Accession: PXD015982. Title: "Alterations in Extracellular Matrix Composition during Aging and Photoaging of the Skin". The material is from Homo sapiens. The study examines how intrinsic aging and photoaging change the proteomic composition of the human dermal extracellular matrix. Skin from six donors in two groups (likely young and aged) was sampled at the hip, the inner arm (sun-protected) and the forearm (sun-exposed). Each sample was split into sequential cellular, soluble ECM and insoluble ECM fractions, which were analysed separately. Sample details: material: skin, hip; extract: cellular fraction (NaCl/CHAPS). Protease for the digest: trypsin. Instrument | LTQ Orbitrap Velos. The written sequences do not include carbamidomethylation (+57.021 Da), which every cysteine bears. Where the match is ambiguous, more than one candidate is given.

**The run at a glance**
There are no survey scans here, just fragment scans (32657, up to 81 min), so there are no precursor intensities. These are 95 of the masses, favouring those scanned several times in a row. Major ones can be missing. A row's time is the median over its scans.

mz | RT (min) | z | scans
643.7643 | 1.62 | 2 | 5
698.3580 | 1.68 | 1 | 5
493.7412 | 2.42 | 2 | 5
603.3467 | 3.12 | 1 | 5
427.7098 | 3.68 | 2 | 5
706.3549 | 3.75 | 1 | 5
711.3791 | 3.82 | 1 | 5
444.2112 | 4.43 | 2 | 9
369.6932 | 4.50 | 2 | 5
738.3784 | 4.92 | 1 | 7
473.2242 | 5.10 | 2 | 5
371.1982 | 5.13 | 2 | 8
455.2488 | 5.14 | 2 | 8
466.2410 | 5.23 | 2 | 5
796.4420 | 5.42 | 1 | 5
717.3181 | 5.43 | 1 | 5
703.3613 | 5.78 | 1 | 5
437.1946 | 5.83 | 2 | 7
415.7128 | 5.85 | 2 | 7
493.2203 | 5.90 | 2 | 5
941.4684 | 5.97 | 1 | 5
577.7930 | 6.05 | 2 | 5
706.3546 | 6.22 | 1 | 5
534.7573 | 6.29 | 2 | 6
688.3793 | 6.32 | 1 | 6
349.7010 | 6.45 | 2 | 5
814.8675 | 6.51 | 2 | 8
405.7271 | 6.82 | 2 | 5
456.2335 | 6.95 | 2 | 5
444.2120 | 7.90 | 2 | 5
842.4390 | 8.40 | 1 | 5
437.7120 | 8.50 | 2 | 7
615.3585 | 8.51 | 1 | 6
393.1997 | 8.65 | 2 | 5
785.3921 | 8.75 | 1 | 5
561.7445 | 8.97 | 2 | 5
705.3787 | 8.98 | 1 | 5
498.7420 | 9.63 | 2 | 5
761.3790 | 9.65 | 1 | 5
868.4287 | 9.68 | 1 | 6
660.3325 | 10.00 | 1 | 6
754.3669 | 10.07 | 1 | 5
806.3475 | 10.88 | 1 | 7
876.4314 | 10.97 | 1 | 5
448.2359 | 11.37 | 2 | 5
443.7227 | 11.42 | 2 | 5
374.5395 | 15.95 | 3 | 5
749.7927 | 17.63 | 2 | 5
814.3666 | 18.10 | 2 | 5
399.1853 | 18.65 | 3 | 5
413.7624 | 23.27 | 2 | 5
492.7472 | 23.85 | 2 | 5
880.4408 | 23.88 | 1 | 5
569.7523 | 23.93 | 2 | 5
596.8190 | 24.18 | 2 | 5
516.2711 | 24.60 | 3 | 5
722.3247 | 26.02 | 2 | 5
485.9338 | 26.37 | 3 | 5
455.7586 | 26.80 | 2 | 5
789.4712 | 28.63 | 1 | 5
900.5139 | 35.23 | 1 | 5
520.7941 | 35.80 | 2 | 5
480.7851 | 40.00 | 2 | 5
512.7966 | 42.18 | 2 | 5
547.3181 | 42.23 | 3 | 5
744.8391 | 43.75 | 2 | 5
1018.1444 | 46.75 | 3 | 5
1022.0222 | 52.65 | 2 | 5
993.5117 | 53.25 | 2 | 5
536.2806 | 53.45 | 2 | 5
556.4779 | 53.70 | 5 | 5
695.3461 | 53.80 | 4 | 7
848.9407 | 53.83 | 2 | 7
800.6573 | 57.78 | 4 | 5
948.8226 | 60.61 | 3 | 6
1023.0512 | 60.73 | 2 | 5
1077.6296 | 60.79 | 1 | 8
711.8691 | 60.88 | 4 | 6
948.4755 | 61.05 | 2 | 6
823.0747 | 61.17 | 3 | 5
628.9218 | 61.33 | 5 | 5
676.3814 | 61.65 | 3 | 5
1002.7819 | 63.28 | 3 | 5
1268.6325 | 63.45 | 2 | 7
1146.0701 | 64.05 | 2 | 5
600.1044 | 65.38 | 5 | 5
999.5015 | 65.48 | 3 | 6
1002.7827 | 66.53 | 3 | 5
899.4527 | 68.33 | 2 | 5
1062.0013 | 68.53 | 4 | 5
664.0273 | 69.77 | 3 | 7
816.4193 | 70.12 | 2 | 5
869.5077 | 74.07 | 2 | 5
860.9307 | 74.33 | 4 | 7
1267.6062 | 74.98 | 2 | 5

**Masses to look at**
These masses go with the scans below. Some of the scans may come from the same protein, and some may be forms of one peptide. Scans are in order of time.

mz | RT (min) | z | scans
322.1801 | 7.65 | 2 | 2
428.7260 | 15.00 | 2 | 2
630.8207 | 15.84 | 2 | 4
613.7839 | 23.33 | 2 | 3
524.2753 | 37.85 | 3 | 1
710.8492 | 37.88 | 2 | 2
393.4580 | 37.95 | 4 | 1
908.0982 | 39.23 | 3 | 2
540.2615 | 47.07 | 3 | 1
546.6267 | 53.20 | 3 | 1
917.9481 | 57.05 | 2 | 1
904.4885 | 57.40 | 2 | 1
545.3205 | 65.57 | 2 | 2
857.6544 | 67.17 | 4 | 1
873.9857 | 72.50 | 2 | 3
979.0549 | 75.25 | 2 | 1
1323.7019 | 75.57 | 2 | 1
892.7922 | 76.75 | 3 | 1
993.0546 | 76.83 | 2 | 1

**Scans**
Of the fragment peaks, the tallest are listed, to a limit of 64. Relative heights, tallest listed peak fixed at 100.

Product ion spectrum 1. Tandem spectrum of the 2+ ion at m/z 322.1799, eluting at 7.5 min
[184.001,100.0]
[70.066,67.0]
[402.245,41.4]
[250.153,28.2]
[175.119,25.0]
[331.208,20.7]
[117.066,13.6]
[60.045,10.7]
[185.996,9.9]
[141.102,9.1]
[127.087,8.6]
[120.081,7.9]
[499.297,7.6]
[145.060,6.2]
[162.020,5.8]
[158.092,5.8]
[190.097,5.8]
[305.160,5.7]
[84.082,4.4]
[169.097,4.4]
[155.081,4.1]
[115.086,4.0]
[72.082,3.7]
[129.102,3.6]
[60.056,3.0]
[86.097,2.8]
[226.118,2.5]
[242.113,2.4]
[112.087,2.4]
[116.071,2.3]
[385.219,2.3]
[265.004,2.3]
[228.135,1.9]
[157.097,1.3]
Labelled peaks: 60.045: a1 | 70.066: immonium P | 72.082: immonium V | 112.087: immonium R-NH3 | 117.066: a2 | 127.087: internal-GP-CO | 129.102: internal-VG-CO | 141.102: internal-PA-CO | 145.060: b2 | 155.081: internal-GP | 157.097: internal-VG | 158.092: y1-NH3 | 169.097: internal-PA | 175.119: y1 | 226.118: internal-GPA | 228.135: internal-AVG | 242.113: b3 | 250.153: y5++ | 331.208: y3 | 385.219: y4-NH3 | 402.245: y4 | 499.297: y5
Sequence: SGPAVGR, probability 95%
Source protein: Coiled-coil domain-containing protein 40 (CCDC40, Q4G0X9) (or a close relative)

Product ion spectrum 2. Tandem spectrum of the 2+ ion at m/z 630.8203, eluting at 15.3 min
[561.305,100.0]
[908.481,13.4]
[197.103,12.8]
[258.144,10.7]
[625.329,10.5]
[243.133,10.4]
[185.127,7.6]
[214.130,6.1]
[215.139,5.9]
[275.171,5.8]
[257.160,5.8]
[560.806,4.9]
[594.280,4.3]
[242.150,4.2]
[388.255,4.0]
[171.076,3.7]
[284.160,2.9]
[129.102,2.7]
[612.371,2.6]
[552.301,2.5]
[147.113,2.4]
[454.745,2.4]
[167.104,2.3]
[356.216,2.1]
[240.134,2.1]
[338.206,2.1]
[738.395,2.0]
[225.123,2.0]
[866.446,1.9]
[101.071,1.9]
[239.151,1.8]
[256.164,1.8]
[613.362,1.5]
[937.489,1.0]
Labelled peaks: nothing assigned
Sequence: unassigned

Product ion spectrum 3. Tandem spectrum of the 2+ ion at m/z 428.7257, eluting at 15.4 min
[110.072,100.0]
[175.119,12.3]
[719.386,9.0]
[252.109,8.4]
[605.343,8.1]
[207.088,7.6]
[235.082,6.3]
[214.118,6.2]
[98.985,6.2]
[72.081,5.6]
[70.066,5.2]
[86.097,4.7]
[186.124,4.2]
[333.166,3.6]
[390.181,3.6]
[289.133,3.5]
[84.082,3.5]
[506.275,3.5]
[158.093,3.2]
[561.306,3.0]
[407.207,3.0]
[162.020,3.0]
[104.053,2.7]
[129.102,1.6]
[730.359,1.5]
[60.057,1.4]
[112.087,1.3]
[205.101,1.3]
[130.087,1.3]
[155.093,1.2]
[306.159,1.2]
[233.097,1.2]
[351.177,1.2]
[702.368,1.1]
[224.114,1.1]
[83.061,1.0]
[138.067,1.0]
Labelled peaks: 72.081: immonium V | 104.053: immonium M | 110.072: immonium H | 112.087: immonium R-NH3 | 158.093: y1-NH3 | 175.119: y1 | 186.124: internal-NV-CO | 205.101: internal-TM-CO | 214.118: internal-NV | 224.114: a2 | 233.097: internal-TM | 235.082: b2-NH3 | 252.109: b2 | 289.133: y2-NH3 | 306.159: y2 | 333.166: b3-H2O | 351.177: b3 | 390.181: y3-NH3 | 407.207: y3 | 506.275: y4 | 605.343: y5 | 719.386: y6
Sequence: HNVVTMR, probability 99%
Source protein: Inter-alpha-trypsin inhibitor heavy chain H3 (ITIH3, Q06033)

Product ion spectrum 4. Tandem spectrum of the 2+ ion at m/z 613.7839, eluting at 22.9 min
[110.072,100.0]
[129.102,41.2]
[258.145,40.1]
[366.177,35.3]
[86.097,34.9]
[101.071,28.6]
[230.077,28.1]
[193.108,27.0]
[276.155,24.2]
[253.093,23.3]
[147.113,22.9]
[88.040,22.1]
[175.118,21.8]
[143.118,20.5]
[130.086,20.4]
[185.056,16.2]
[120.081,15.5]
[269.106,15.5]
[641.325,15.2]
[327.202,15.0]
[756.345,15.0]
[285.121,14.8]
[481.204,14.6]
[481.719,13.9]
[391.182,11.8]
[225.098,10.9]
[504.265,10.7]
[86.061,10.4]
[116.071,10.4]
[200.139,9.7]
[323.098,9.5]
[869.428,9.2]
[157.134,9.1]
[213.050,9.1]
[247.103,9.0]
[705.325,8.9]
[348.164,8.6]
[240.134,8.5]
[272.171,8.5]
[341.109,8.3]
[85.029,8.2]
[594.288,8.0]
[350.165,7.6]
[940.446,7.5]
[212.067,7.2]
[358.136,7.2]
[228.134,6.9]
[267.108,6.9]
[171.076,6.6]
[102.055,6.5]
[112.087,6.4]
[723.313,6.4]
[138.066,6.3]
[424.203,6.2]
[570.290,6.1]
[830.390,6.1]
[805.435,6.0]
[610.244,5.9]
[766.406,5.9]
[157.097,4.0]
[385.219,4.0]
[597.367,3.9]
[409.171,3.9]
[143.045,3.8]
Labelled peaks: 86.097: immonium L/I | 88.040: immonium D | 101.071: immonium Q | 102.055: immonium E | 110.072: immonium H | 129.102: y1-H2O | 130.086: y1-NH3 | 147.113: y1 | 212.067: b2-H2O | 213.050: b2-NH3 | 225.098: internal-DH-CO | 230.077: b2 | 253.093: internal-DH | 258.145: y2-H2O | 276.155: y2 | 341.109: b3-NH3 | 358.136: b3 | 366.177: internal-IDH | 391.182: y3 | 481.204: internal-DHID | 504.265: y4 | 641.325: y5 | 756.345: y6 | 869.428: y7
Sequence: NN[+0.9840]QIDHIDEK, probability 55%; alternatively N[+0.9840]NQIDHIDEK, probability 40%
The fragments leave the site open.
Source protein: Lumican (LUM, P51884)

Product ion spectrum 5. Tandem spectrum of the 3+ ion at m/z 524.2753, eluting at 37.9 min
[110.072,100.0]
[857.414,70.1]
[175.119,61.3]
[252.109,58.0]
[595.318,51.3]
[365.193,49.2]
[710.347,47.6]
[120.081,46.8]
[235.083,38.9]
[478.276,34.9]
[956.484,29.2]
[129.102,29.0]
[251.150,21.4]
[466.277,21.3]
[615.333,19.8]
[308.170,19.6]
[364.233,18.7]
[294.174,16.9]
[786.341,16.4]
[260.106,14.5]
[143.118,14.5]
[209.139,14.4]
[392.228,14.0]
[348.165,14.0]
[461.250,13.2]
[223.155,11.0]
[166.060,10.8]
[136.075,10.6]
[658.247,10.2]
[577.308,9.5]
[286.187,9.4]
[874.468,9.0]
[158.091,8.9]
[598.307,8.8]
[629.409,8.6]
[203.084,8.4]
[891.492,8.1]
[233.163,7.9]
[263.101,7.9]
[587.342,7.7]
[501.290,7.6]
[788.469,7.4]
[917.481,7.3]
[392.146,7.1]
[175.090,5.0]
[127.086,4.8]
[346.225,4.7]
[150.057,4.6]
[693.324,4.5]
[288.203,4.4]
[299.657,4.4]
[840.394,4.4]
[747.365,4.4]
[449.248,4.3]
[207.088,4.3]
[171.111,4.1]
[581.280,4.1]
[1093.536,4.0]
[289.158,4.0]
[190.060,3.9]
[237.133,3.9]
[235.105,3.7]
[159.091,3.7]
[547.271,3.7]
Labelled peaks: 110.072: immonium H | 120.081: immonium F | 136.075: immonium Y | 158.091: y1-NH3 | 175.119: y1 | 209.139: internal-HV-CO | 223.155: internal-HL-CO | 235.083: b2-NH3 | 235.105: internal-FD-CO | 237.133: internal-HV | 251.150: internal-HL | 252.109: b2 | 263.101: internal-FD | 286.187: y2-NH3 | 289.158: y4-H2O++ | 299.657: b5-NH3++ | 308.170: b5++ | 348.165: b3-NH3 | 364.233: internal-HLL | 365.193: b3 | 392.146: internal-FDE | 449.248: y3-NH3 | 461.250: b4-NH3 | 466.277: y3 | 478.276: b4 | 501.290: internal-HLLH | 547.271: y8++ | 577.308: y4-H2O | 587.342: a5 | 595.318: y4 | 598.307: b5-NH3 | 615.333: b5 | 693.324: y5-NH3 | 710.347: y5 | 840.394: y6-NH3 | 857.414: y6 | 956.484: y7 | 1093.536: y8
Sequence: NHLLHVFDEYKR, probability 99%
Source protein: Annexin A4 (ANXA4, P09525)

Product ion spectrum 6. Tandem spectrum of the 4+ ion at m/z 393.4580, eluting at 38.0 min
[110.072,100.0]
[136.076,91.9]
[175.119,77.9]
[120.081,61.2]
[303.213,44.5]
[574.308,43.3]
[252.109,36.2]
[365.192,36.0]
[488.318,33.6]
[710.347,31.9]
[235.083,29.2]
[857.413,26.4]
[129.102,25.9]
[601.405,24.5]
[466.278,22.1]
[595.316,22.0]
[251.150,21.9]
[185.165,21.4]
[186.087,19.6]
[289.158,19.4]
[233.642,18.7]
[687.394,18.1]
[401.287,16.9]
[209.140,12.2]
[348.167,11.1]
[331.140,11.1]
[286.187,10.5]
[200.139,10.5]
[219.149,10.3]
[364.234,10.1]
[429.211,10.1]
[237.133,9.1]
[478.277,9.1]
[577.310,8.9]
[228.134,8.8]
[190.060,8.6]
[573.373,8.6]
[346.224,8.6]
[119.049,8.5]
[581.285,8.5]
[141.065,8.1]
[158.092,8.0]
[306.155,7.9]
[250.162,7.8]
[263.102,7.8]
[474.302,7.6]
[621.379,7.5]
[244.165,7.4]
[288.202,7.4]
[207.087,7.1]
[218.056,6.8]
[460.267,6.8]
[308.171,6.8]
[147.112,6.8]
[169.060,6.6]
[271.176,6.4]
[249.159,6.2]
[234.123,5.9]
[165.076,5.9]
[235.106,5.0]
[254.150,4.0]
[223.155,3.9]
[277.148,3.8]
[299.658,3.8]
Same neutral mass as scan 5, in a different charge state and at about the same time. Shared peaks include scan 5's b3, b4, b5++, y1, y3, y4, y5 and y6.
Labelled peaks: 110.072: immonium H | 120.081: immonium F | 136.076: immonium Y | 158.092: y1-NH3 | 175.119: y1 | 209.140: internal-HV-CO | 223.155: internal-HL-CO | 233.642: y3++ | 235.083: b2-NH3 | 235.106: internal-FD-CO | 237.133: internal-HV | 251.150: internal-HL | 252.109: b2 | 263.102: internal-FD | 286.187: y2-NH3 | 289.158: y4-H2O++ | 299.658: b5-NH3++ | 303.213: y2 | 308.171: b5++ | 348.167: b3-NH3 | 364.234: internal-HLL | 365.192: b3 | 429.211: y6++ | 460.267: b4-H2O | 466.278: y3 | 478.277: b4 | 577.310: y4-H2O | 595.316: y4 | 710.347: y5 | 857.413: y6
Sequence: NHLLHVFDEYKR, probability 99%
Source protein: Annexin A4 (ANXA4, P09525)

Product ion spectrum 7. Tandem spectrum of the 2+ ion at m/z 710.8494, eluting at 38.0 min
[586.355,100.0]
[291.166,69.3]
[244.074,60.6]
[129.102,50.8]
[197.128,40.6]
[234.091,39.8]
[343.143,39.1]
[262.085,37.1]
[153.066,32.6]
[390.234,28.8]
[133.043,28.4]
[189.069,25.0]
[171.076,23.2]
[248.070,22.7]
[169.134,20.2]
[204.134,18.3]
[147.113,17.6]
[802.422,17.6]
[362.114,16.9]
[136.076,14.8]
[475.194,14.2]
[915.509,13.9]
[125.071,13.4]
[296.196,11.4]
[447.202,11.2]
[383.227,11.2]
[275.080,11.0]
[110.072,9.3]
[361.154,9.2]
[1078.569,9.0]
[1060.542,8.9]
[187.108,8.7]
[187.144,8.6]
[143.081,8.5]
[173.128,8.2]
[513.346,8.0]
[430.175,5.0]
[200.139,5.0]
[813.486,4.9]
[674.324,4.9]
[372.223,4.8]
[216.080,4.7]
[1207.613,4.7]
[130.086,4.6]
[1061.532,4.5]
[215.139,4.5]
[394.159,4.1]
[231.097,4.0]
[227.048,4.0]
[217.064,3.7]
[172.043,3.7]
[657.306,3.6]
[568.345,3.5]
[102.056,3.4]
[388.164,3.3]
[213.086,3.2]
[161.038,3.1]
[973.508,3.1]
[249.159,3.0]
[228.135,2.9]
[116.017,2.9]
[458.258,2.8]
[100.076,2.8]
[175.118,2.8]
Labelled peaks: 129.102: y1-H2O | 130.086: y1-NH3 | 133.043: a1 | 147.113: y1 | 169.134: internal-PV-CO | 187.108: y2-NH3 | 197.128: internal-PV | 200.139: internal-NI-CO | 204.134: y2 | 228.135: internal-NI | 234.091: a2 | 244.074: b2-H2O | 248.070: internal-SC | 262.085: b2 | 275.080: internal-CN | 291.166: y3 | 296.196: internal-PVV | 343.143: b3-H2O | 361.154: b3 | 362.114: internal-SCN | 372.223: y4-H2O | 383.227: internal-PVVS | 388.164: internal-CNI | 390.234: y4 | 430.175: b4-H2O | 475.194: internal-SCNI | 568.345: y6-H2O | 586.355: y6 | 813.486: y8 | 973.508: y9 | 1060.542: y10
Sequence: CTVSCNIPVVSGK, probability 99%
Source protein: Fibrinogen beta chain (FGB, P02675)

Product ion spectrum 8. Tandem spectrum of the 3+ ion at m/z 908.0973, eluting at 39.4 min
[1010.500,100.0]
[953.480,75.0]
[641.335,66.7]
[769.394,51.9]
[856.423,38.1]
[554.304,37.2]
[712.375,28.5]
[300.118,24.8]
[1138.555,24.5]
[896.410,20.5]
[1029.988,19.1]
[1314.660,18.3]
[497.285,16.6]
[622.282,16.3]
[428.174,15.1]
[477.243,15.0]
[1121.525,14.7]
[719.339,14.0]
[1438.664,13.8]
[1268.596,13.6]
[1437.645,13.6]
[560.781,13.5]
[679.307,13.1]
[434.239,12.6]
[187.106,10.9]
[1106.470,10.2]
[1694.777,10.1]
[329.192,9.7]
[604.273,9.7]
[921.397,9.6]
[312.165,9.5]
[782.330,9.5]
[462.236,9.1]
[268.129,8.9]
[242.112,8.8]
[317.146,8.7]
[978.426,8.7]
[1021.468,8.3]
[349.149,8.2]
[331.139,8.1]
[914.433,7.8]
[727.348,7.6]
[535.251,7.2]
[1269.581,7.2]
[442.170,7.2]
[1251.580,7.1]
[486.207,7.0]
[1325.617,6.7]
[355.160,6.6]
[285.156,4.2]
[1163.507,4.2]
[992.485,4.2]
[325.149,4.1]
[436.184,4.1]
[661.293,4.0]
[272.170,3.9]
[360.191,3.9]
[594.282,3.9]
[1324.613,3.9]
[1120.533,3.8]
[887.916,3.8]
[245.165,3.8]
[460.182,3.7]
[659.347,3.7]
Labelled peaks: nothing assigned
Sequence: unidentified

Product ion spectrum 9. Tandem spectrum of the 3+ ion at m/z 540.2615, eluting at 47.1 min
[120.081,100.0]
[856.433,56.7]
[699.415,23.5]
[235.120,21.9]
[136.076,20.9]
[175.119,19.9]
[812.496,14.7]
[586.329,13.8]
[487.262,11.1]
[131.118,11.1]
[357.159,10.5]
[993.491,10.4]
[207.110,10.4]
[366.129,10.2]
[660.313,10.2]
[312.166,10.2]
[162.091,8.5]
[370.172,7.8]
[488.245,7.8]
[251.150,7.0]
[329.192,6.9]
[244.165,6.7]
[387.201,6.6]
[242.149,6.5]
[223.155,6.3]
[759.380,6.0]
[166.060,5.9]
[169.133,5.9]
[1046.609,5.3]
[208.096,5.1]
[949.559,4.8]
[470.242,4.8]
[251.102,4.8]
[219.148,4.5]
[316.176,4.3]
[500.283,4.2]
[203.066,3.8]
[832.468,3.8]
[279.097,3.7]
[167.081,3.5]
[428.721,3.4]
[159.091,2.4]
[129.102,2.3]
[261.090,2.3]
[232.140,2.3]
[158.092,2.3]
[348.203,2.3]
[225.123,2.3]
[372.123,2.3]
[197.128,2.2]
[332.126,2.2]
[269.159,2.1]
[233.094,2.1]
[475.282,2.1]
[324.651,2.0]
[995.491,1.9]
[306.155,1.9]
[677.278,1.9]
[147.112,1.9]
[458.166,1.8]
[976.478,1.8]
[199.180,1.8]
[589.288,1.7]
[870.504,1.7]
Labelled peaks: 120.081: immonium F | 136.076: immonium Y | 158.092: y1-NH3 | 169.133: internal-PV-CO | 175.119: y1 | 197.128: internal-PV | 203.066: internal-SD | 207.110: a2 | 223.155: internal-IH-CO | 235.120: internal-HP | 251.102: internal-DY-CO | 251.150: internal-IH | 279.097: internal-DY | 332.126: b3-H2O | 348.203: internal-IHP | 357.159: internal-PVC | 366.129: internal-SDY | 370.172: y3-NH3 | 387.201: y3 | 428.721: y7++ | 470.242: internal-PVCL | 488.245: y8-H2O++ | 500.283: y4 | 660.313: y5 | 759.380: y6 | 856.433: y7 | 993.491: y8
Sequence: FSDYIHPVCLPDR, probability 99%
Source protein: Prothrombin (F2, P00734)

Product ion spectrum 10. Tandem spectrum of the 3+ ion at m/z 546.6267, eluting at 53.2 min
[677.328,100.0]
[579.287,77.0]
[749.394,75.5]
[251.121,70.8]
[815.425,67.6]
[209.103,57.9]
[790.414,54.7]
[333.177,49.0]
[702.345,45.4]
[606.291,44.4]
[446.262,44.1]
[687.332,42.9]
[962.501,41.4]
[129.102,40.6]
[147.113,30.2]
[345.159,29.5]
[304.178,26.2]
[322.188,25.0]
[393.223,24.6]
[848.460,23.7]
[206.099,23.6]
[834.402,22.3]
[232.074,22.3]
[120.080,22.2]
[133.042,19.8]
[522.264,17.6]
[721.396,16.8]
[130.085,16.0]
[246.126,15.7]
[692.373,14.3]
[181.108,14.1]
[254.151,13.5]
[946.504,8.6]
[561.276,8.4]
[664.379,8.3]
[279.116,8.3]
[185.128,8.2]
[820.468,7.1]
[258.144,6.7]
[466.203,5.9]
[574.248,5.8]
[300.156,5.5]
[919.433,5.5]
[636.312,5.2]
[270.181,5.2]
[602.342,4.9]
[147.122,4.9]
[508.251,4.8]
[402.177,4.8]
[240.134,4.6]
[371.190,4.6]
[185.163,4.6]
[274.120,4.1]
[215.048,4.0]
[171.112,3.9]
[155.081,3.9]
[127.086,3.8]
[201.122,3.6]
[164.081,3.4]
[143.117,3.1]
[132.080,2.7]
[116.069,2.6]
Labelled peaks: 129.102: y1-H2O | 130.085: y1-NH3 | 133.042: immonium C(cam) | 143.117: internal-GL-CO | 147.113: y1 | 171.112: internal-GL | 181.108: a2 | 185.128: internal-AL | 209.103: b2 | 232.074: internal-AC | 246.126: internal-CI-CO | 258.144: y2-H2O | 270.181: internal-LGV | 274.120: internal-CI | 300.156: internal-EGL | 304.178: b3-H2O | 322.188: b3 | 333.177: y3 | 345.159: internal-IAC | 371.190: internal-LAEG | 393.223: b4 | 402.177: internal-ACIG | 446.262: y4 | 522.264: b5 | 561.276: b6-H2O | 579.287: b6 | 606.291: y5 | 664.379: a7 | 677.328: y6 | 692.373: b7 | 721.396: a8 | 749.394: b8 | 790.414: y7 | 820.468: a9 | 848.460: b9 | 946.504: y9
Sequence: HALAEGLGVIACIGEK, probability 99%
Source protein: Triosephosphate isomerase (TPI1, P60174)

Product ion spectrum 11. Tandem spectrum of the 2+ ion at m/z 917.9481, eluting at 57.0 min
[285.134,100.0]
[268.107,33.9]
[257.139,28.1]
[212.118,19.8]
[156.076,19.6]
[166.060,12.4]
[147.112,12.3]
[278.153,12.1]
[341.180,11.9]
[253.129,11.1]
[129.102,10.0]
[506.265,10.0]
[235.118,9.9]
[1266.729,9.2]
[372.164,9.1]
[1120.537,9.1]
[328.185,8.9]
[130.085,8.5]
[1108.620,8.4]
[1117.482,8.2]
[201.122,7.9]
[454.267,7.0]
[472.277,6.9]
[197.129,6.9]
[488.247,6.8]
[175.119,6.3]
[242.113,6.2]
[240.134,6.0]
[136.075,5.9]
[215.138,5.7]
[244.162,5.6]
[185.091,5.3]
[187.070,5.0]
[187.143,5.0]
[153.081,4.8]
Labelled peaks: 129.102: y1-H2O | 130.085: y1-NH3 | 147.112: y1 | 187.070: internal-EG | 187.143: internal-TL-CO | 197.129: internal-TL-H2O | 215.138: internal-TL | 257.139: a2 | 278.153: y2 | 285.134: b2 | 328.185: internal-DLV | 372.164: b3 | 488.247: y4-H2O | 506.265: y4 | 1117.482: b10 | 1120.537: y10
Sequence: FHSETLTEGDLVDLMK, probability 90%
Source protein: Carbonyl reductase [NADPH] 3 (CBR3, O75828)

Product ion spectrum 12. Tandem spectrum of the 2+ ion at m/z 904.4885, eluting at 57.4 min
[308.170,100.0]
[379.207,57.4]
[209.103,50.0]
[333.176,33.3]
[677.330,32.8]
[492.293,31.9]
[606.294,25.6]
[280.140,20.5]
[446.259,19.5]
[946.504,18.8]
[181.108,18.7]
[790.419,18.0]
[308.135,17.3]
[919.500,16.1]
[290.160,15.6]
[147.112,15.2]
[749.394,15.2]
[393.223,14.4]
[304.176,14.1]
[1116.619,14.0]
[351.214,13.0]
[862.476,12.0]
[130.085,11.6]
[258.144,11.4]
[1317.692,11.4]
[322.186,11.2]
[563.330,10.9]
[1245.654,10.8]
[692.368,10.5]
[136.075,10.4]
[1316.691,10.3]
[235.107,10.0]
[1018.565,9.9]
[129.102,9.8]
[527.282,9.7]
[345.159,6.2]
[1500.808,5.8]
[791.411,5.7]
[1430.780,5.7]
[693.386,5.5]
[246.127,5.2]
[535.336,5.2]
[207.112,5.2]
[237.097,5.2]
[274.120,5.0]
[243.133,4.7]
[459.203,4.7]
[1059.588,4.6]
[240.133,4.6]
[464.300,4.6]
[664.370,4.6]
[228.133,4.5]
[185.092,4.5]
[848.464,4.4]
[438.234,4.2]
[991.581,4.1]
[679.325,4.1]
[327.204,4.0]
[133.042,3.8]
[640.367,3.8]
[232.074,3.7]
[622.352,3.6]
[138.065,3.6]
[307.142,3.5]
Relative to scan 10, this peptide measures about 170.10 Da heavier. The peaks in common include that scan's y1, y3, y4, y5, y6, y7 and y9. Shifted by that mass: that scan's b2 to 379.207 (b4 here), b3 to 492.293 (b5 here), b4 to 563.330 (b6 here), b5 to 692.368 (b7 here), b6 to 749.394 (b8 here).
Labelled peaks: 129.102: y1-H2O | 130.085: y1-NH3 | 133.042: immonium C(cam) | 147.112: y1 | 181.108: internal-AH-CO | 209.103: internal-AH | 228.133: internal-GLG | 232.074: internal-AC | 246.127: internal-CI-CO | 258.144: y2-H2O | 274.120: internal-CI | 280.140: internal-AHA | 290.160: b3-H2O | 308.170: b3 | 322.186: internal-HAL | 327.204: internal-GLGV | 333.176: y3 | 345.159: internal-IAC | 351.214: a4 | 379.207: b4 | 393.223: internal-AHAL | 446.259: y4 | 464.300: a5 | 492.293: b5 | 535.336: a6 | 563.330: b6 | 606.294: y5 | 677.330: y6 | 692.368: b7 | 749.394: b8 | 790.419: y7 | 862.476: b9 | 919.500: b10 | 946.504: y9 | 1018.565: b11 | 1059.588: y10 | 1116.619: y11 | 1245.654: y12 | 1316.691: y13 | 1317.692: y13 isotope | 1500.808: y15
Sequence: VAHALAEGLGVIACIGEK, probability 99%
Source protein: Triosephosphate isomerase (TPI1, P60174)

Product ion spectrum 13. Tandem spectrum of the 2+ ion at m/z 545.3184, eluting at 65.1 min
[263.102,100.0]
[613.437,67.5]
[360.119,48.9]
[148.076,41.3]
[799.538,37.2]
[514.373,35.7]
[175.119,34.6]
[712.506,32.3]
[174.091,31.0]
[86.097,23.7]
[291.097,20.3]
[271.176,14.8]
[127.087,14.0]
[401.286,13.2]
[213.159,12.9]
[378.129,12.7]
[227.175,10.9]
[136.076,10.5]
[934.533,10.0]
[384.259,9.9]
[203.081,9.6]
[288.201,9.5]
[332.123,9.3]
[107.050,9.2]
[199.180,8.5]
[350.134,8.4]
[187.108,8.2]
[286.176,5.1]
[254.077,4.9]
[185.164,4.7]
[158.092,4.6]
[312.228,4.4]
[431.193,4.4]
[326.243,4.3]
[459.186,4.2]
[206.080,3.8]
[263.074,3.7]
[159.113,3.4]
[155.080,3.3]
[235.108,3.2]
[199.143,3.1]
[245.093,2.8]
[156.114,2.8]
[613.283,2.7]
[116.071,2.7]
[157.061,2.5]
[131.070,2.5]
Labelled peaks: 86.097: immonium L/I | 158.092: y1-NH3 | 175.119: y1 | 235.108: a2 | 245.093: b2-H2O | 263.102: b2 | 271.176: y2-NH3 | 288.201: y2 | 384.259: y3-NH3 | 401.286: y3
Sequence: FDLALELLR, probability 95%
Source protein: Tetratricopeptide repeat protein 21A (TTC21A, Q8NDW8)

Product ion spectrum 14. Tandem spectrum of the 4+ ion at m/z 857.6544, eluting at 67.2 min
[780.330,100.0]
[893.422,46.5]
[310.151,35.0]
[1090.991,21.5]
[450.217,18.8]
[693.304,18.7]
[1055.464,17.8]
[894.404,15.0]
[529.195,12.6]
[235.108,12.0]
Labelled peaks: 310.151: b3 | 450.217: y4 | 693.304: y6 | 780.330: y7 | 893.422: y8
Sequence: TAHYGM[+15.9949]LFDEYQGLSHLEALEILSNESESK, probability 60%; alternatively anything else, probability 40%
Source protein: Protein NOXP20 (FAM114A1, Q8IWE2), if the peptide is right

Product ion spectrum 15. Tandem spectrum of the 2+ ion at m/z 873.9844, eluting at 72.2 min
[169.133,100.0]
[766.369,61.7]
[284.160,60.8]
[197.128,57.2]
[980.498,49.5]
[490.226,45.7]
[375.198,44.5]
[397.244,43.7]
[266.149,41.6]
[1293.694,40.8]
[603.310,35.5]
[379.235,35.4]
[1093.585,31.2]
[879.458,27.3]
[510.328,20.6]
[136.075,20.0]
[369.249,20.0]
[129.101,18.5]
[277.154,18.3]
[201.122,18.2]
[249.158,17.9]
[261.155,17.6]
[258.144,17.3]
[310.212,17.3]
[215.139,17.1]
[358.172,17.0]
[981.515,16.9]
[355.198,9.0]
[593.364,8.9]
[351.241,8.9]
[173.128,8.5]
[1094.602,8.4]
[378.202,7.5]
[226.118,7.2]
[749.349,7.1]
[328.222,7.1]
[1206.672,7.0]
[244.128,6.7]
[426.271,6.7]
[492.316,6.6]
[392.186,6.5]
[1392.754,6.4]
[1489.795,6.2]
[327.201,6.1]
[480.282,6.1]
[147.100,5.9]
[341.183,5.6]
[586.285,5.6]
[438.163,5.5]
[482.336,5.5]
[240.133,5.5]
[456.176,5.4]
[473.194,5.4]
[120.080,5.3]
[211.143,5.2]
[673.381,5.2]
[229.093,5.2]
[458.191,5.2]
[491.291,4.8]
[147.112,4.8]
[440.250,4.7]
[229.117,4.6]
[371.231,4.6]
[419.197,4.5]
Labelled peaks: 129.101: y1-H2O | 136.075: immonium Y | 147.112: y1 | 169.133: internal-PV-CO | 173.128: internal-SL-CO | 197.128: internal-PV | 201.122: internal-SL | 211.143: internal-LP | 215.139: internal-LT | 229.093: internal-NN | 229.117: internal-LD | 240.133: b3-H2O | 244.128: y2-NH3 | 249.158: internal-LY-CO | 258.144: b3 | 261.155: y2 | 266.149: internal-PVS-H2O | 277.154: internal-LY | 284.160: internal-PVS | 310.212: internal-LPV | 327.201: a4 | 328.222: internal-LLT | 355.198: b4 | 358.172: y3-NH3 | 375.198: y3 | 378.202: internal-TLY | 397.244: internal-LPVS | 473.194: y4-NH3 | 490.226: y4 | 510.328: internal-PVSLL | 586.285: y5-NH3 | 603.310: y5 | 749.349: y6-NH3 | 766.369: y6 | 879.458: y7 | 980.498: y8 | 1093.585: y9 | 1206.672: y10 | 1293.694: y11 | 1392.754: y12
Sequence: SGLPVSLLTLYLDNNK, probability 99%
Source protein: Lumican (LUM, P51884)

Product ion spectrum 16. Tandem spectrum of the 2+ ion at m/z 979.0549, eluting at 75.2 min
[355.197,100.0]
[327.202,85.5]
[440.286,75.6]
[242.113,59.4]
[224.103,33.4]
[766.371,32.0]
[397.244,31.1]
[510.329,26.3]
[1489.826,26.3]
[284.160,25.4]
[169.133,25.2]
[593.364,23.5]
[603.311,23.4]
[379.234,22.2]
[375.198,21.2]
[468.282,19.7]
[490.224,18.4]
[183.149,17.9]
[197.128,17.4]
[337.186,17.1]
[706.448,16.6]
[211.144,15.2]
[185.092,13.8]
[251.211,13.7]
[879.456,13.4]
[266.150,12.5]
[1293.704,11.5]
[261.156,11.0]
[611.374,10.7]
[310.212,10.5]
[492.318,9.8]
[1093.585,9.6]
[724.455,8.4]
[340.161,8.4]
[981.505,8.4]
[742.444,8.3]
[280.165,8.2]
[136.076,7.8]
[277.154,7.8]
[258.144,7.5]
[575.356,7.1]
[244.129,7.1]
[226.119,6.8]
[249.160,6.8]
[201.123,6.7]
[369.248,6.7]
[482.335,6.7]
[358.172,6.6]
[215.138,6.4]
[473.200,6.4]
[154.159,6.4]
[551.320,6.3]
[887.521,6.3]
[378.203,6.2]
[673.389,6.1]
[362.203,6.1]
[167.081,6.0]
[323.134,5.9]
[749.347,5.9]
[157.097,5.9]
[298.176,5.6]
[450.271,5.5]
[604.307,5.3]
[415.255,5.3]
Relative to scan 15, the neutral mass is about 210.14 Da heavier. The peaks in common include scan 15's y2, y3, y4, y5, y6, y7, y9 and y11. Moved by the same mass: that scan's b3 to 468.282 (b5 here).
Labelled peaks: 136.076: immonium Y | 183.149: a2 | 211.144: b2 | 224.103: internal-PSG-H2O | 242.113: internal-PSG | 244.129: y2-NH3 | 258.144: internal-SGL | 261.156: y2 | 266.150: internal-PVS-H2O | 280.165: b3-H2O | 284.160: internal-PVS | 298.176: b3 | 310.212: internal-LPV | 327.202: a4 | 337.186: b4-H2O | 355.197: b4 | 358.172: y3-NH3 | 375.198: y3 | 378.203: internal-TLY | 397.244: internal-LPVS | 415.255: internal-SLLT | 440.286: a5 | 450.271: b5-H2O | 468.282: b5 | 473.200: y4-NH3 | 490.224: y4 | 510.329: internal-PVSLL | 551.320: internal-PSGLPV | 603.311: y5 | 611.374: internal-PVSLLT | 749.347: y6-NH3 | 766.371: y6 | 879.456: y7 | 1093.585: y9 | 1293.704: y11 | 1489.826: y13
Sequence: LPSGLPVSLLTLYLDNNK, probability 99%
Source protein: Lumican (LUM, P51884)

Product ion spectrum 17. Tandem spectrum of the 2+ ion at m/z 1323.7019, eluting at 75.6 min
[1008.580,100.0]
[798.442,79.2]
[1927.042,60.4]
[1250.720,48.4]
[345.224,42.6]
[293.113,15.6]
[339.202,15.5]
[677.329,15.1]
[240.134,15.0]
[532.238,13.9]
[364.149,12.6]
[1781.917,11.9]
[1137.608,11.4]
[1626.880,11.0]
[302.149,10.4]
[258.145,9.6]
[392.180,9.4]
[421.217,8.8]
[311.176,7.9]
Labelled peaks: 240.134: b3-H2O | 258.145: b3 | 293.113: internal-YE | 302.149: internal-PGF | 339.202: b4-H2O | 345.224: y3 | 364.149: internal-YEA | 392.180: internal-VYE | 677.329: internal-PGFFLD | 798.442: y8 | 1008.580: y10 | 1137.608: y11 | 1250.720: y12 | 1927.042: y18
Sequence: VASVYEAPGFFLDLEPIPGALDAVR, probability 90%
Source protein: 5'(3')-deoxyribonucleotidase, cytosolic type (NT5C, Q8TCD5)

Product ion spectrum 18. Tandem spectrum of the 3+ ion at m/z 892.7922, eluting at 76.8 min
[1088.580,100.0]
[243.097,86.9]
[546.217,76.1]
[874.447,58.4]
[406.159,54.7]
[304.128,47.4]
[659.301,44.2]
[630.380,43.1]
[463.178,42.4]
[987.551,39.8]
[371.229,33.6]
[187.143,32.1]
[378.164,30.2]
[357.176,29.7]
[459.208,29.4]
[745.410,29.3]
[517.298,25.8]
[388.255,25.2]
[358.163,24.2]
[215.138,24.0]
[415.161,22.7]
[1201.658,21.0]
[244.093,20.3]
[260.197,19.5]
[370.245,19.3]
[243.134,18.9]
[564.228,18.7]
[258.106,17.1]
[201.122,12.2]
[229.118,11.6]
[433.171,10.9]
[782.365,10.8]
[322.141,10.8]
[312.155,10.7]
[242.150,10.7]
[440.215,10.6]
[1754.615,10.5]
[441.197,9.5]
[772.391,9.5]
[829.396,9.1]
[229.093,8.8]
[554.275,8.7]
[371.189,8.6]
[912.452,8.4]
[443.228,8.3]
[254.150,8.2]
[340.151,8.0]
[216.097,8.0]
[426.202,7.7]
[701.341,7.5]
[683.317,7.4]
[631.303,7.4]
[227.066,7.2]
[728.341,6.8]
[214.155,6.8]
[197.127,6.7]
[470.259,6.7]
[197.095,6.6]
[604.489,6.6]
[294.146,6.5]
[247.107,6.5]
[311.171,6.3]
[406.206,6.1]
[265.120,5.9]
Labelled peaks: 187.143: internal-TL-CO | 197.127: internal-TL-H2O | 201.122: internal-DL-CO | 214.155: internal-LQ-CO | 215.138: internal-TL | 216.097: internal-TN | 229.093: internal-NN | 229.118: internal-DL | 242.150: internal-LQ | 243.097: b2 | 243.134: internal-LE | 244.093: internal-QD | 258.106: internal-EQ | 260.197: y2 | 304.128: internal-YGT-H2O | 322.141: internal-YGT | 340.151: internal-LED-H2O | 357.176: internal-LQD | 358.163: internal-LED | 370.245: y3-H2O | 371.189: internal-LEQ | 371.229: y3-NH3 | 378.164: a3 | 388.255: y3 | 406.159: b3 | 459.208: internal-TLED | 463.178: b4 | 470.259: internal-LLQD | 517.298: y4 | 546.217: b5-H2O | 564.228: b5 | 630.380: y5 | 659.301: b6-H2O | 745.410: y6 | 772.391: b7-H2O | 874.447: y7 | 1088.580: y9 | 1201.658: y10
Sequence: [+42.0106]-AEYGTLLQDLTNNITLEDLEQLK, probability 99%
Source protein: Astrocytic phosphoprotein PEA-15 (PEA15, Q15121)

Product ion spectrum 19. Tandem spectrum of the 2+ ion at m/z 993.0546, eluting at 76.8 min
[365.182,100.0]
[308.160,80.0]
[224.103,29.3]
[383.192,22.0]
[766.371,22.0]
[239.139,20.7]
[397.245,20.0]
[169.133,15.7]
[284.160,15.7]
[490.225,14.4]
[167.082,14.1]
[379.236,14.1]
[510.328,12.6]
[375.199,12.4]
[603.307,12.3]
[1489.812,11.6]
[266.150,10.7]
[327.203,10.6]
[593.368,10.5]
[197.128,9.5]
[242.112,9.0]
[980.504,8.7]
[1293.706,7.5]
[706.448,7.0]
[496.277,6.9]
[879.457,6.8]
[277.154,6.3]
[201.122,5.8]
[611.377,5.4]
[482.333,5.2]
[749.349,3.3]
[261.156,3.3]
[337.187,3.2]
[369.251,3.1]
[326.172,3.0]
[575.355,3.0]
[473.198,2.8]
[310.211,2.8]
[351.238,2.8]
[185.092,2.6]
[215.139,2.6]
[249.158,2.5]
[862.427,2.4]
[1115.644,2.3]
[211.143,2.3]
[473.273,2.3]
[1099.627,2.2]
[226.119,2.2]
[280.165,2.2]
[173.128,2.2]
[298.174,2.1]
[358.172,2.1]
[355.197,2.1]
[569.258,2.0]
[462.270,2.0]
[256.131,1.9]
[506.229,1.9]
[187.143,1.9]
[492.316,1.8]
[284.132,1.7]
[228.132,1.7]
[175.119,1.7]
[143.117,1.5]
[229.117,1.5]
Relative to scan 16, this peptide measures about 28.00 Da heavier. Shared peaks include scan 16's y2, y3, y4, y5, y6, y7 and y11. Moved by the same mass: scan 16's b2 to 239.139, b3 to 326.172, b4 to 383.192, b5 to 496.277.
Labelled peaks: 167.082: internal-PS-H2O | 169.133: internal-PV-CO | 173.128: internal-SL-CO | 185.092: internal-PS | 187.143: internal-LT-CO | 197.128: internal-PV | 201.122: internal-SL | 211.143: a2 | 215.139: internal-LT | 224.103: internal-PSG-H2O | 229.117: internal-LD | 239.139: b2 | 242.112: internal-PSG | 249.158: internal-LY-CO | 261.156: y2 | 266.150: internal-PVS-H2O | 277.154: internal-LY | 284.160: internal-PVS | 298.174: a3 | 308.160: b3-H2O | 310.211: internal-LPV | 326.172: b3 | 355.197: a4 | 358.172: y3-NH3 | 365.182: b4-H2O | 375.199: y3 | 383.192: b4 | 397.245: internal-LPVS | 473.198: y4-NH3 | 490.225: y4 | 496.277: b5 | 510.328: internal-PVSLL | 603.307: y5 | 611.377: internal-PVSLLT | 749.349: y6-NH3 | 766.371: y6 | 862.427: y7-NH3 | 879.457: y7 | 980.504: y8 | 1293.706: y11
Sequence: [+27.9949]-LPSGLPVSLLTLYLDNNK, probability 90%
Source protein: Lumican (LUM, P51884)

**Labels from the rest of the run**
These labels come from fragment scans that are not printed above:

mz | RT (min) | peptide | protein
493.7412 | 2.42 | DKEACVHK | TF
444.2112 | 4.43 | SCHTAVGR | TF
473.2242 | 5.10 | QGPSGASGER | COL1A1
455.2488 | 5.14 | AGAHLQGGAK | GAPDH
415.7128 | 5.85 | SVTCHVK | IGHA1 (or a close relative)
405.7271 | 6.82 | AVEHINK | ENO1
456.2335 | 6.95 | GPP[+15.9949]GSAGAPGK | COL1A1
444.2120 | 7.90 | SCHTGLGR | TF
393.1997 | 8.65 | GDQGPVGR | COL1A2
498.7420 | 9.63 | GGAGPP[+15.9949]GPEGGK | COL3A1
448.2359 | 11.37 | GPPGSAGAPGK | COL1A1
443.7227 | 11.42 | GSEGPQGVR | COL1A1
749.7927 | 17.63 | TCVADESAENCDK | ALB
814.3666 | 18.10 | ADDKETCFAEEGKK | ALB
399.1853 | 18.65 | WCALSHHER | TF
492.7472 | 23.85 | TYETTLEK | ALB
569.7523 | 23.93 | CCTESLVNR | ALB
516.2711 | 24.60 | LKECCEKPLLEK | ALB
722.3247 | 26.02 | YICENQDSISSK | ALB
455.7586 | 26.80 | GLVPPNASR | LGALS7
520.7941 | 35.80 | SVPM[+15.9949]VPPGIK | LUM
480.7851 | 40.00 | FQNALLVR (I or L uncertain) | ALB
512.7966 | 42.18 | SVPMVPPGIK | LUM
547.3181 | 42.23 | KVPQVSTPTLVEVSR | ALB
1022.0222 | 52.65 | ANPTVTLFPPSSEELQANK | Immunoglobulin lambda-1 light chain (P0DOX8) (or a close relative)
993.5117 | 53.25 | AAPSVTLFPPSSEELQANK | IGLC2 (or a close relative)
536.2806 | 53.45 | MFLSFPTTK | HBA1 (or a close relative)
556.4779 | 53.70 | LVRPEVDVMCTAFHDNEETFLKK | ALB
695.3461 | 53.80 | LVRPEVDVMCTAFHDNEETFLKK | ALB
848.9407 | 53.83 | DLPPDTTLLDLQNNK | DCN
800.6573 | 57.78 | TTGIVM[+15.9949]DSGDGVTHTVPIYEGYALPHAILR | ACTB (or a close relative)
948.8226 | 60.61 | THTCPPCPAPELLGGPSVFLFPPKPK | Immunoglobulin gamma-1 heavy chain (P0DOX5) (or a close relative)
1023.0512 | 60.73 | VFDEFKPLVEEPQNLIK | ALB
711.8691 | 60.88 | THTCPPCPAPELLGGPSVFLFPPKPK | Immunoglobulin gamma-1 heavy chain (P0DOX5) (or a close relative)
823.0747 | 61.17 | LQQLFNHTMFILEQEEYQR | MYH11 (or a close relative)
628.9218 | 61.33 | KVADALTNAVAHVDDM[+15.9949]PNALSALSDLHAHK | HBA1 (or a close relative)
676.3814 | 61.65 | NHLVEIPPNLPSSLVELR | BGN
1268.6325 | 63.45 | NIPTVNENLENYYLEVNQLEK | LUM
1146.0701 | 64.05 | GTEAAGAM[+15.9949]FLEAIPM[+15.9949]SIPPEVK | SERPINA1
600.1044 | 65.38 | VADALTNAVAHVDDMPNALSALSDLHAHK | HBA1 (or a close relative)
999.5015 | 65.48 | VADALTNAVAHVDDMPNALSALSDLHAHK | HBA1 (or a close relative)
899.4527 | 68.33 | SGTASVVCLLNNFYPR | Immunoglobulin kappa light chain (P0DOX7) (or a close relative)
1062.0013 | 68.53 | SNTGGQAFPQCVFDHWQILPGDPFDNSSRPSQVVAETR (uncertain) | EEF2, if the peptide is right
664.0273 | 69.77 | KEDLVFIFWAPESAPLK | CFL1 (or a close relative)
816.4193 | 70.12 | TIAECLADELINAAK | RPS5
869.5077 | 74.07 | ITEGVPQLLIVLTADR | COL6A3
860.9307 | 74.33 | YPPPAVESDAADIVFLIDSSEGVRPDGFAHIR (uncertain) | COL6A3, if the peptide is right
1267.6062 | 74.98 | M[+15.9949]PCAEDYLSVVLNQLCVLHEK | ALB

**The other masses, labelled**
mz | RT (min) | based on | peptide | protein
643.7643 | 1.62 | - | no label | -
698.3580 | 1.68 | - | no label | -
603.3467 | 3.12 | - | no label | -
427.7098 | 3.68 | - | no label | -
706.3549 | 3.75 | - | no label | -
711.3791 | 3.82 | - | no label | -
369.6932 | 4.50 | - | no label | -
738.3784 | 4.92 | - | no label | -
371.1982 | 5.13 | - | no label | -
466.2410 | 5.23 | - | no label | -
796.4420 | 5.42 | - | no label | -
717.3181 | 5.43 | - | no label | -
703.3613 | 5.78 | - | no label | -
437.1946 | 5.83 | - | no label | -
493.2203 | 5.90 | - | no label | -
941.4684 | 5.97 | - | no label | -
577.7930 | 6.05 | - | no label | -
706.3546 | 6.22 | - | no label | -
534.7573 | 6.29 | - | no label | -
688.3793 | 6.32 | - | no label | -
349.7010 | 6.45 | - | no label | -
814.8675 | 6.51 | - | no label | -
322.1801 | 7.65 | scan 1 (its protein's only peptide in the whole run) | SGPAVGR | CCDC40 (or a close relative) (rests on one peptide)
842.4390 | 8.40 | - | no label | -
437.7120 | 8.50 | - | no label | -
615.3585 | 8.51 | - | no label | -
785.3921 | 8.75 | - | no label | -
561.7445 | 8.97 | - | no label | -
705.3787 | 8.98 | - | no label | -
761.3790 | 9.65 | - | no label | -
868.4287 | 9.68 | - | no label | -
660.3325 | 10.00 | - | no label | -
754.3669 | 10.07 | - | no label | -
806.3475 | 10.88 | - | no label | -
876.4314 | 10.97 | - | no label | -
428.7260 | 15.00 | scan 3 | HNVVTMR | ITIH3
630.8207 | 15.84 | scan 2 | no label | -
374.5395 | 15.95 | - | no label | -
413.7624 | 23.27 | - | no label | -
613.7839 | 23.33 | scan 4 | NN[+0.9840]QIDHIDEK (site uncertain) | LUM
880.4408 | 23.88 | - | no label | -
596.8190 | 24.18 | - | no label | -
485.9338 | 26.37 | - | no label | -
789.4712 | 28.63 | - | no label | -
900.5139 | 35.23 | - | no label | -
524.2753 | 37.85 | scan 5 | NHLLHVFDEYKR | ANXA4
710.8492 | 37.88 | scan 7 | CTVSCNIPVVSGK | FGB
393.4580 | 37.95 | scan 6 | NHLLHVFDEYKR | ANXA4
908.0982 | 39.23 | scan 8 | no label | -
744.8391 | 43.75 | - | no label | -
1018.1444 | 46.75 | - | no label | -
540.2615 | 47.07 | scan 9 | FSDYIHPVCLPDR | F2
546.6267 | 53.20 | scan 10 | HALAEGLGVIACIGEK | TPI1
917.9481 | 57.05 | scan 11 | FHSETLTEGDLVDLMK | CBR3
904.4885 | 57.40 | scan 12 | VAHALAEGLGVIACIGEK | TPI1
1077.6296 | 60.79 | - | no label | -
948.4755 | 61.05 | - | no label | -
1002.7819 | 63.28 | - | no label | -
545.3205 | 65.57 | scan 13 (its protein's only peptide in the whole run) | FDLALELLR | TTC21A (rests on one peptide)
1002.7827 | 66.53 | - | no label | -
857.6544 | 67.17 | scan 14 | TAHYGM[+15.9949]LFDEYQGLSHLEALEILSNESESK (uncertain) | FAM114A1, if the peptide is right
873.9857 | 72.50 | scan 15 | SGLPVSLLTLYLDNNK | LUM
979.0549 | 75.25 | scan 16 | LPSGLPVSLLTLYLDNNK | LUM
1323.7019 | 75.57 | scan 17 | VASVYEAPGFFLDLEPIPGALDAVR | NT5C
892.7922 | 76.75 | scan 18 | [+42.0106]-AEYGTLLQDLTNNITLEDLEQLK | PEA15
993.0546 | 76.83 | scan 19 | [+27.9949]-LPSGLPVSLLTLYLDNNK | LUM

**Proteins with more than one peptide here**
- Scans 4, 15, 16 and 19: 3 peptides of Lumican (LUM, P51884). These scans cover residues 75-84 and 199-216 of its 338 residues.
- Scans 10 and 12: 2 peptides of Triosephosphate isomerase (TPI1, P60174). These scans cover residues 114-131 of its 249 residues.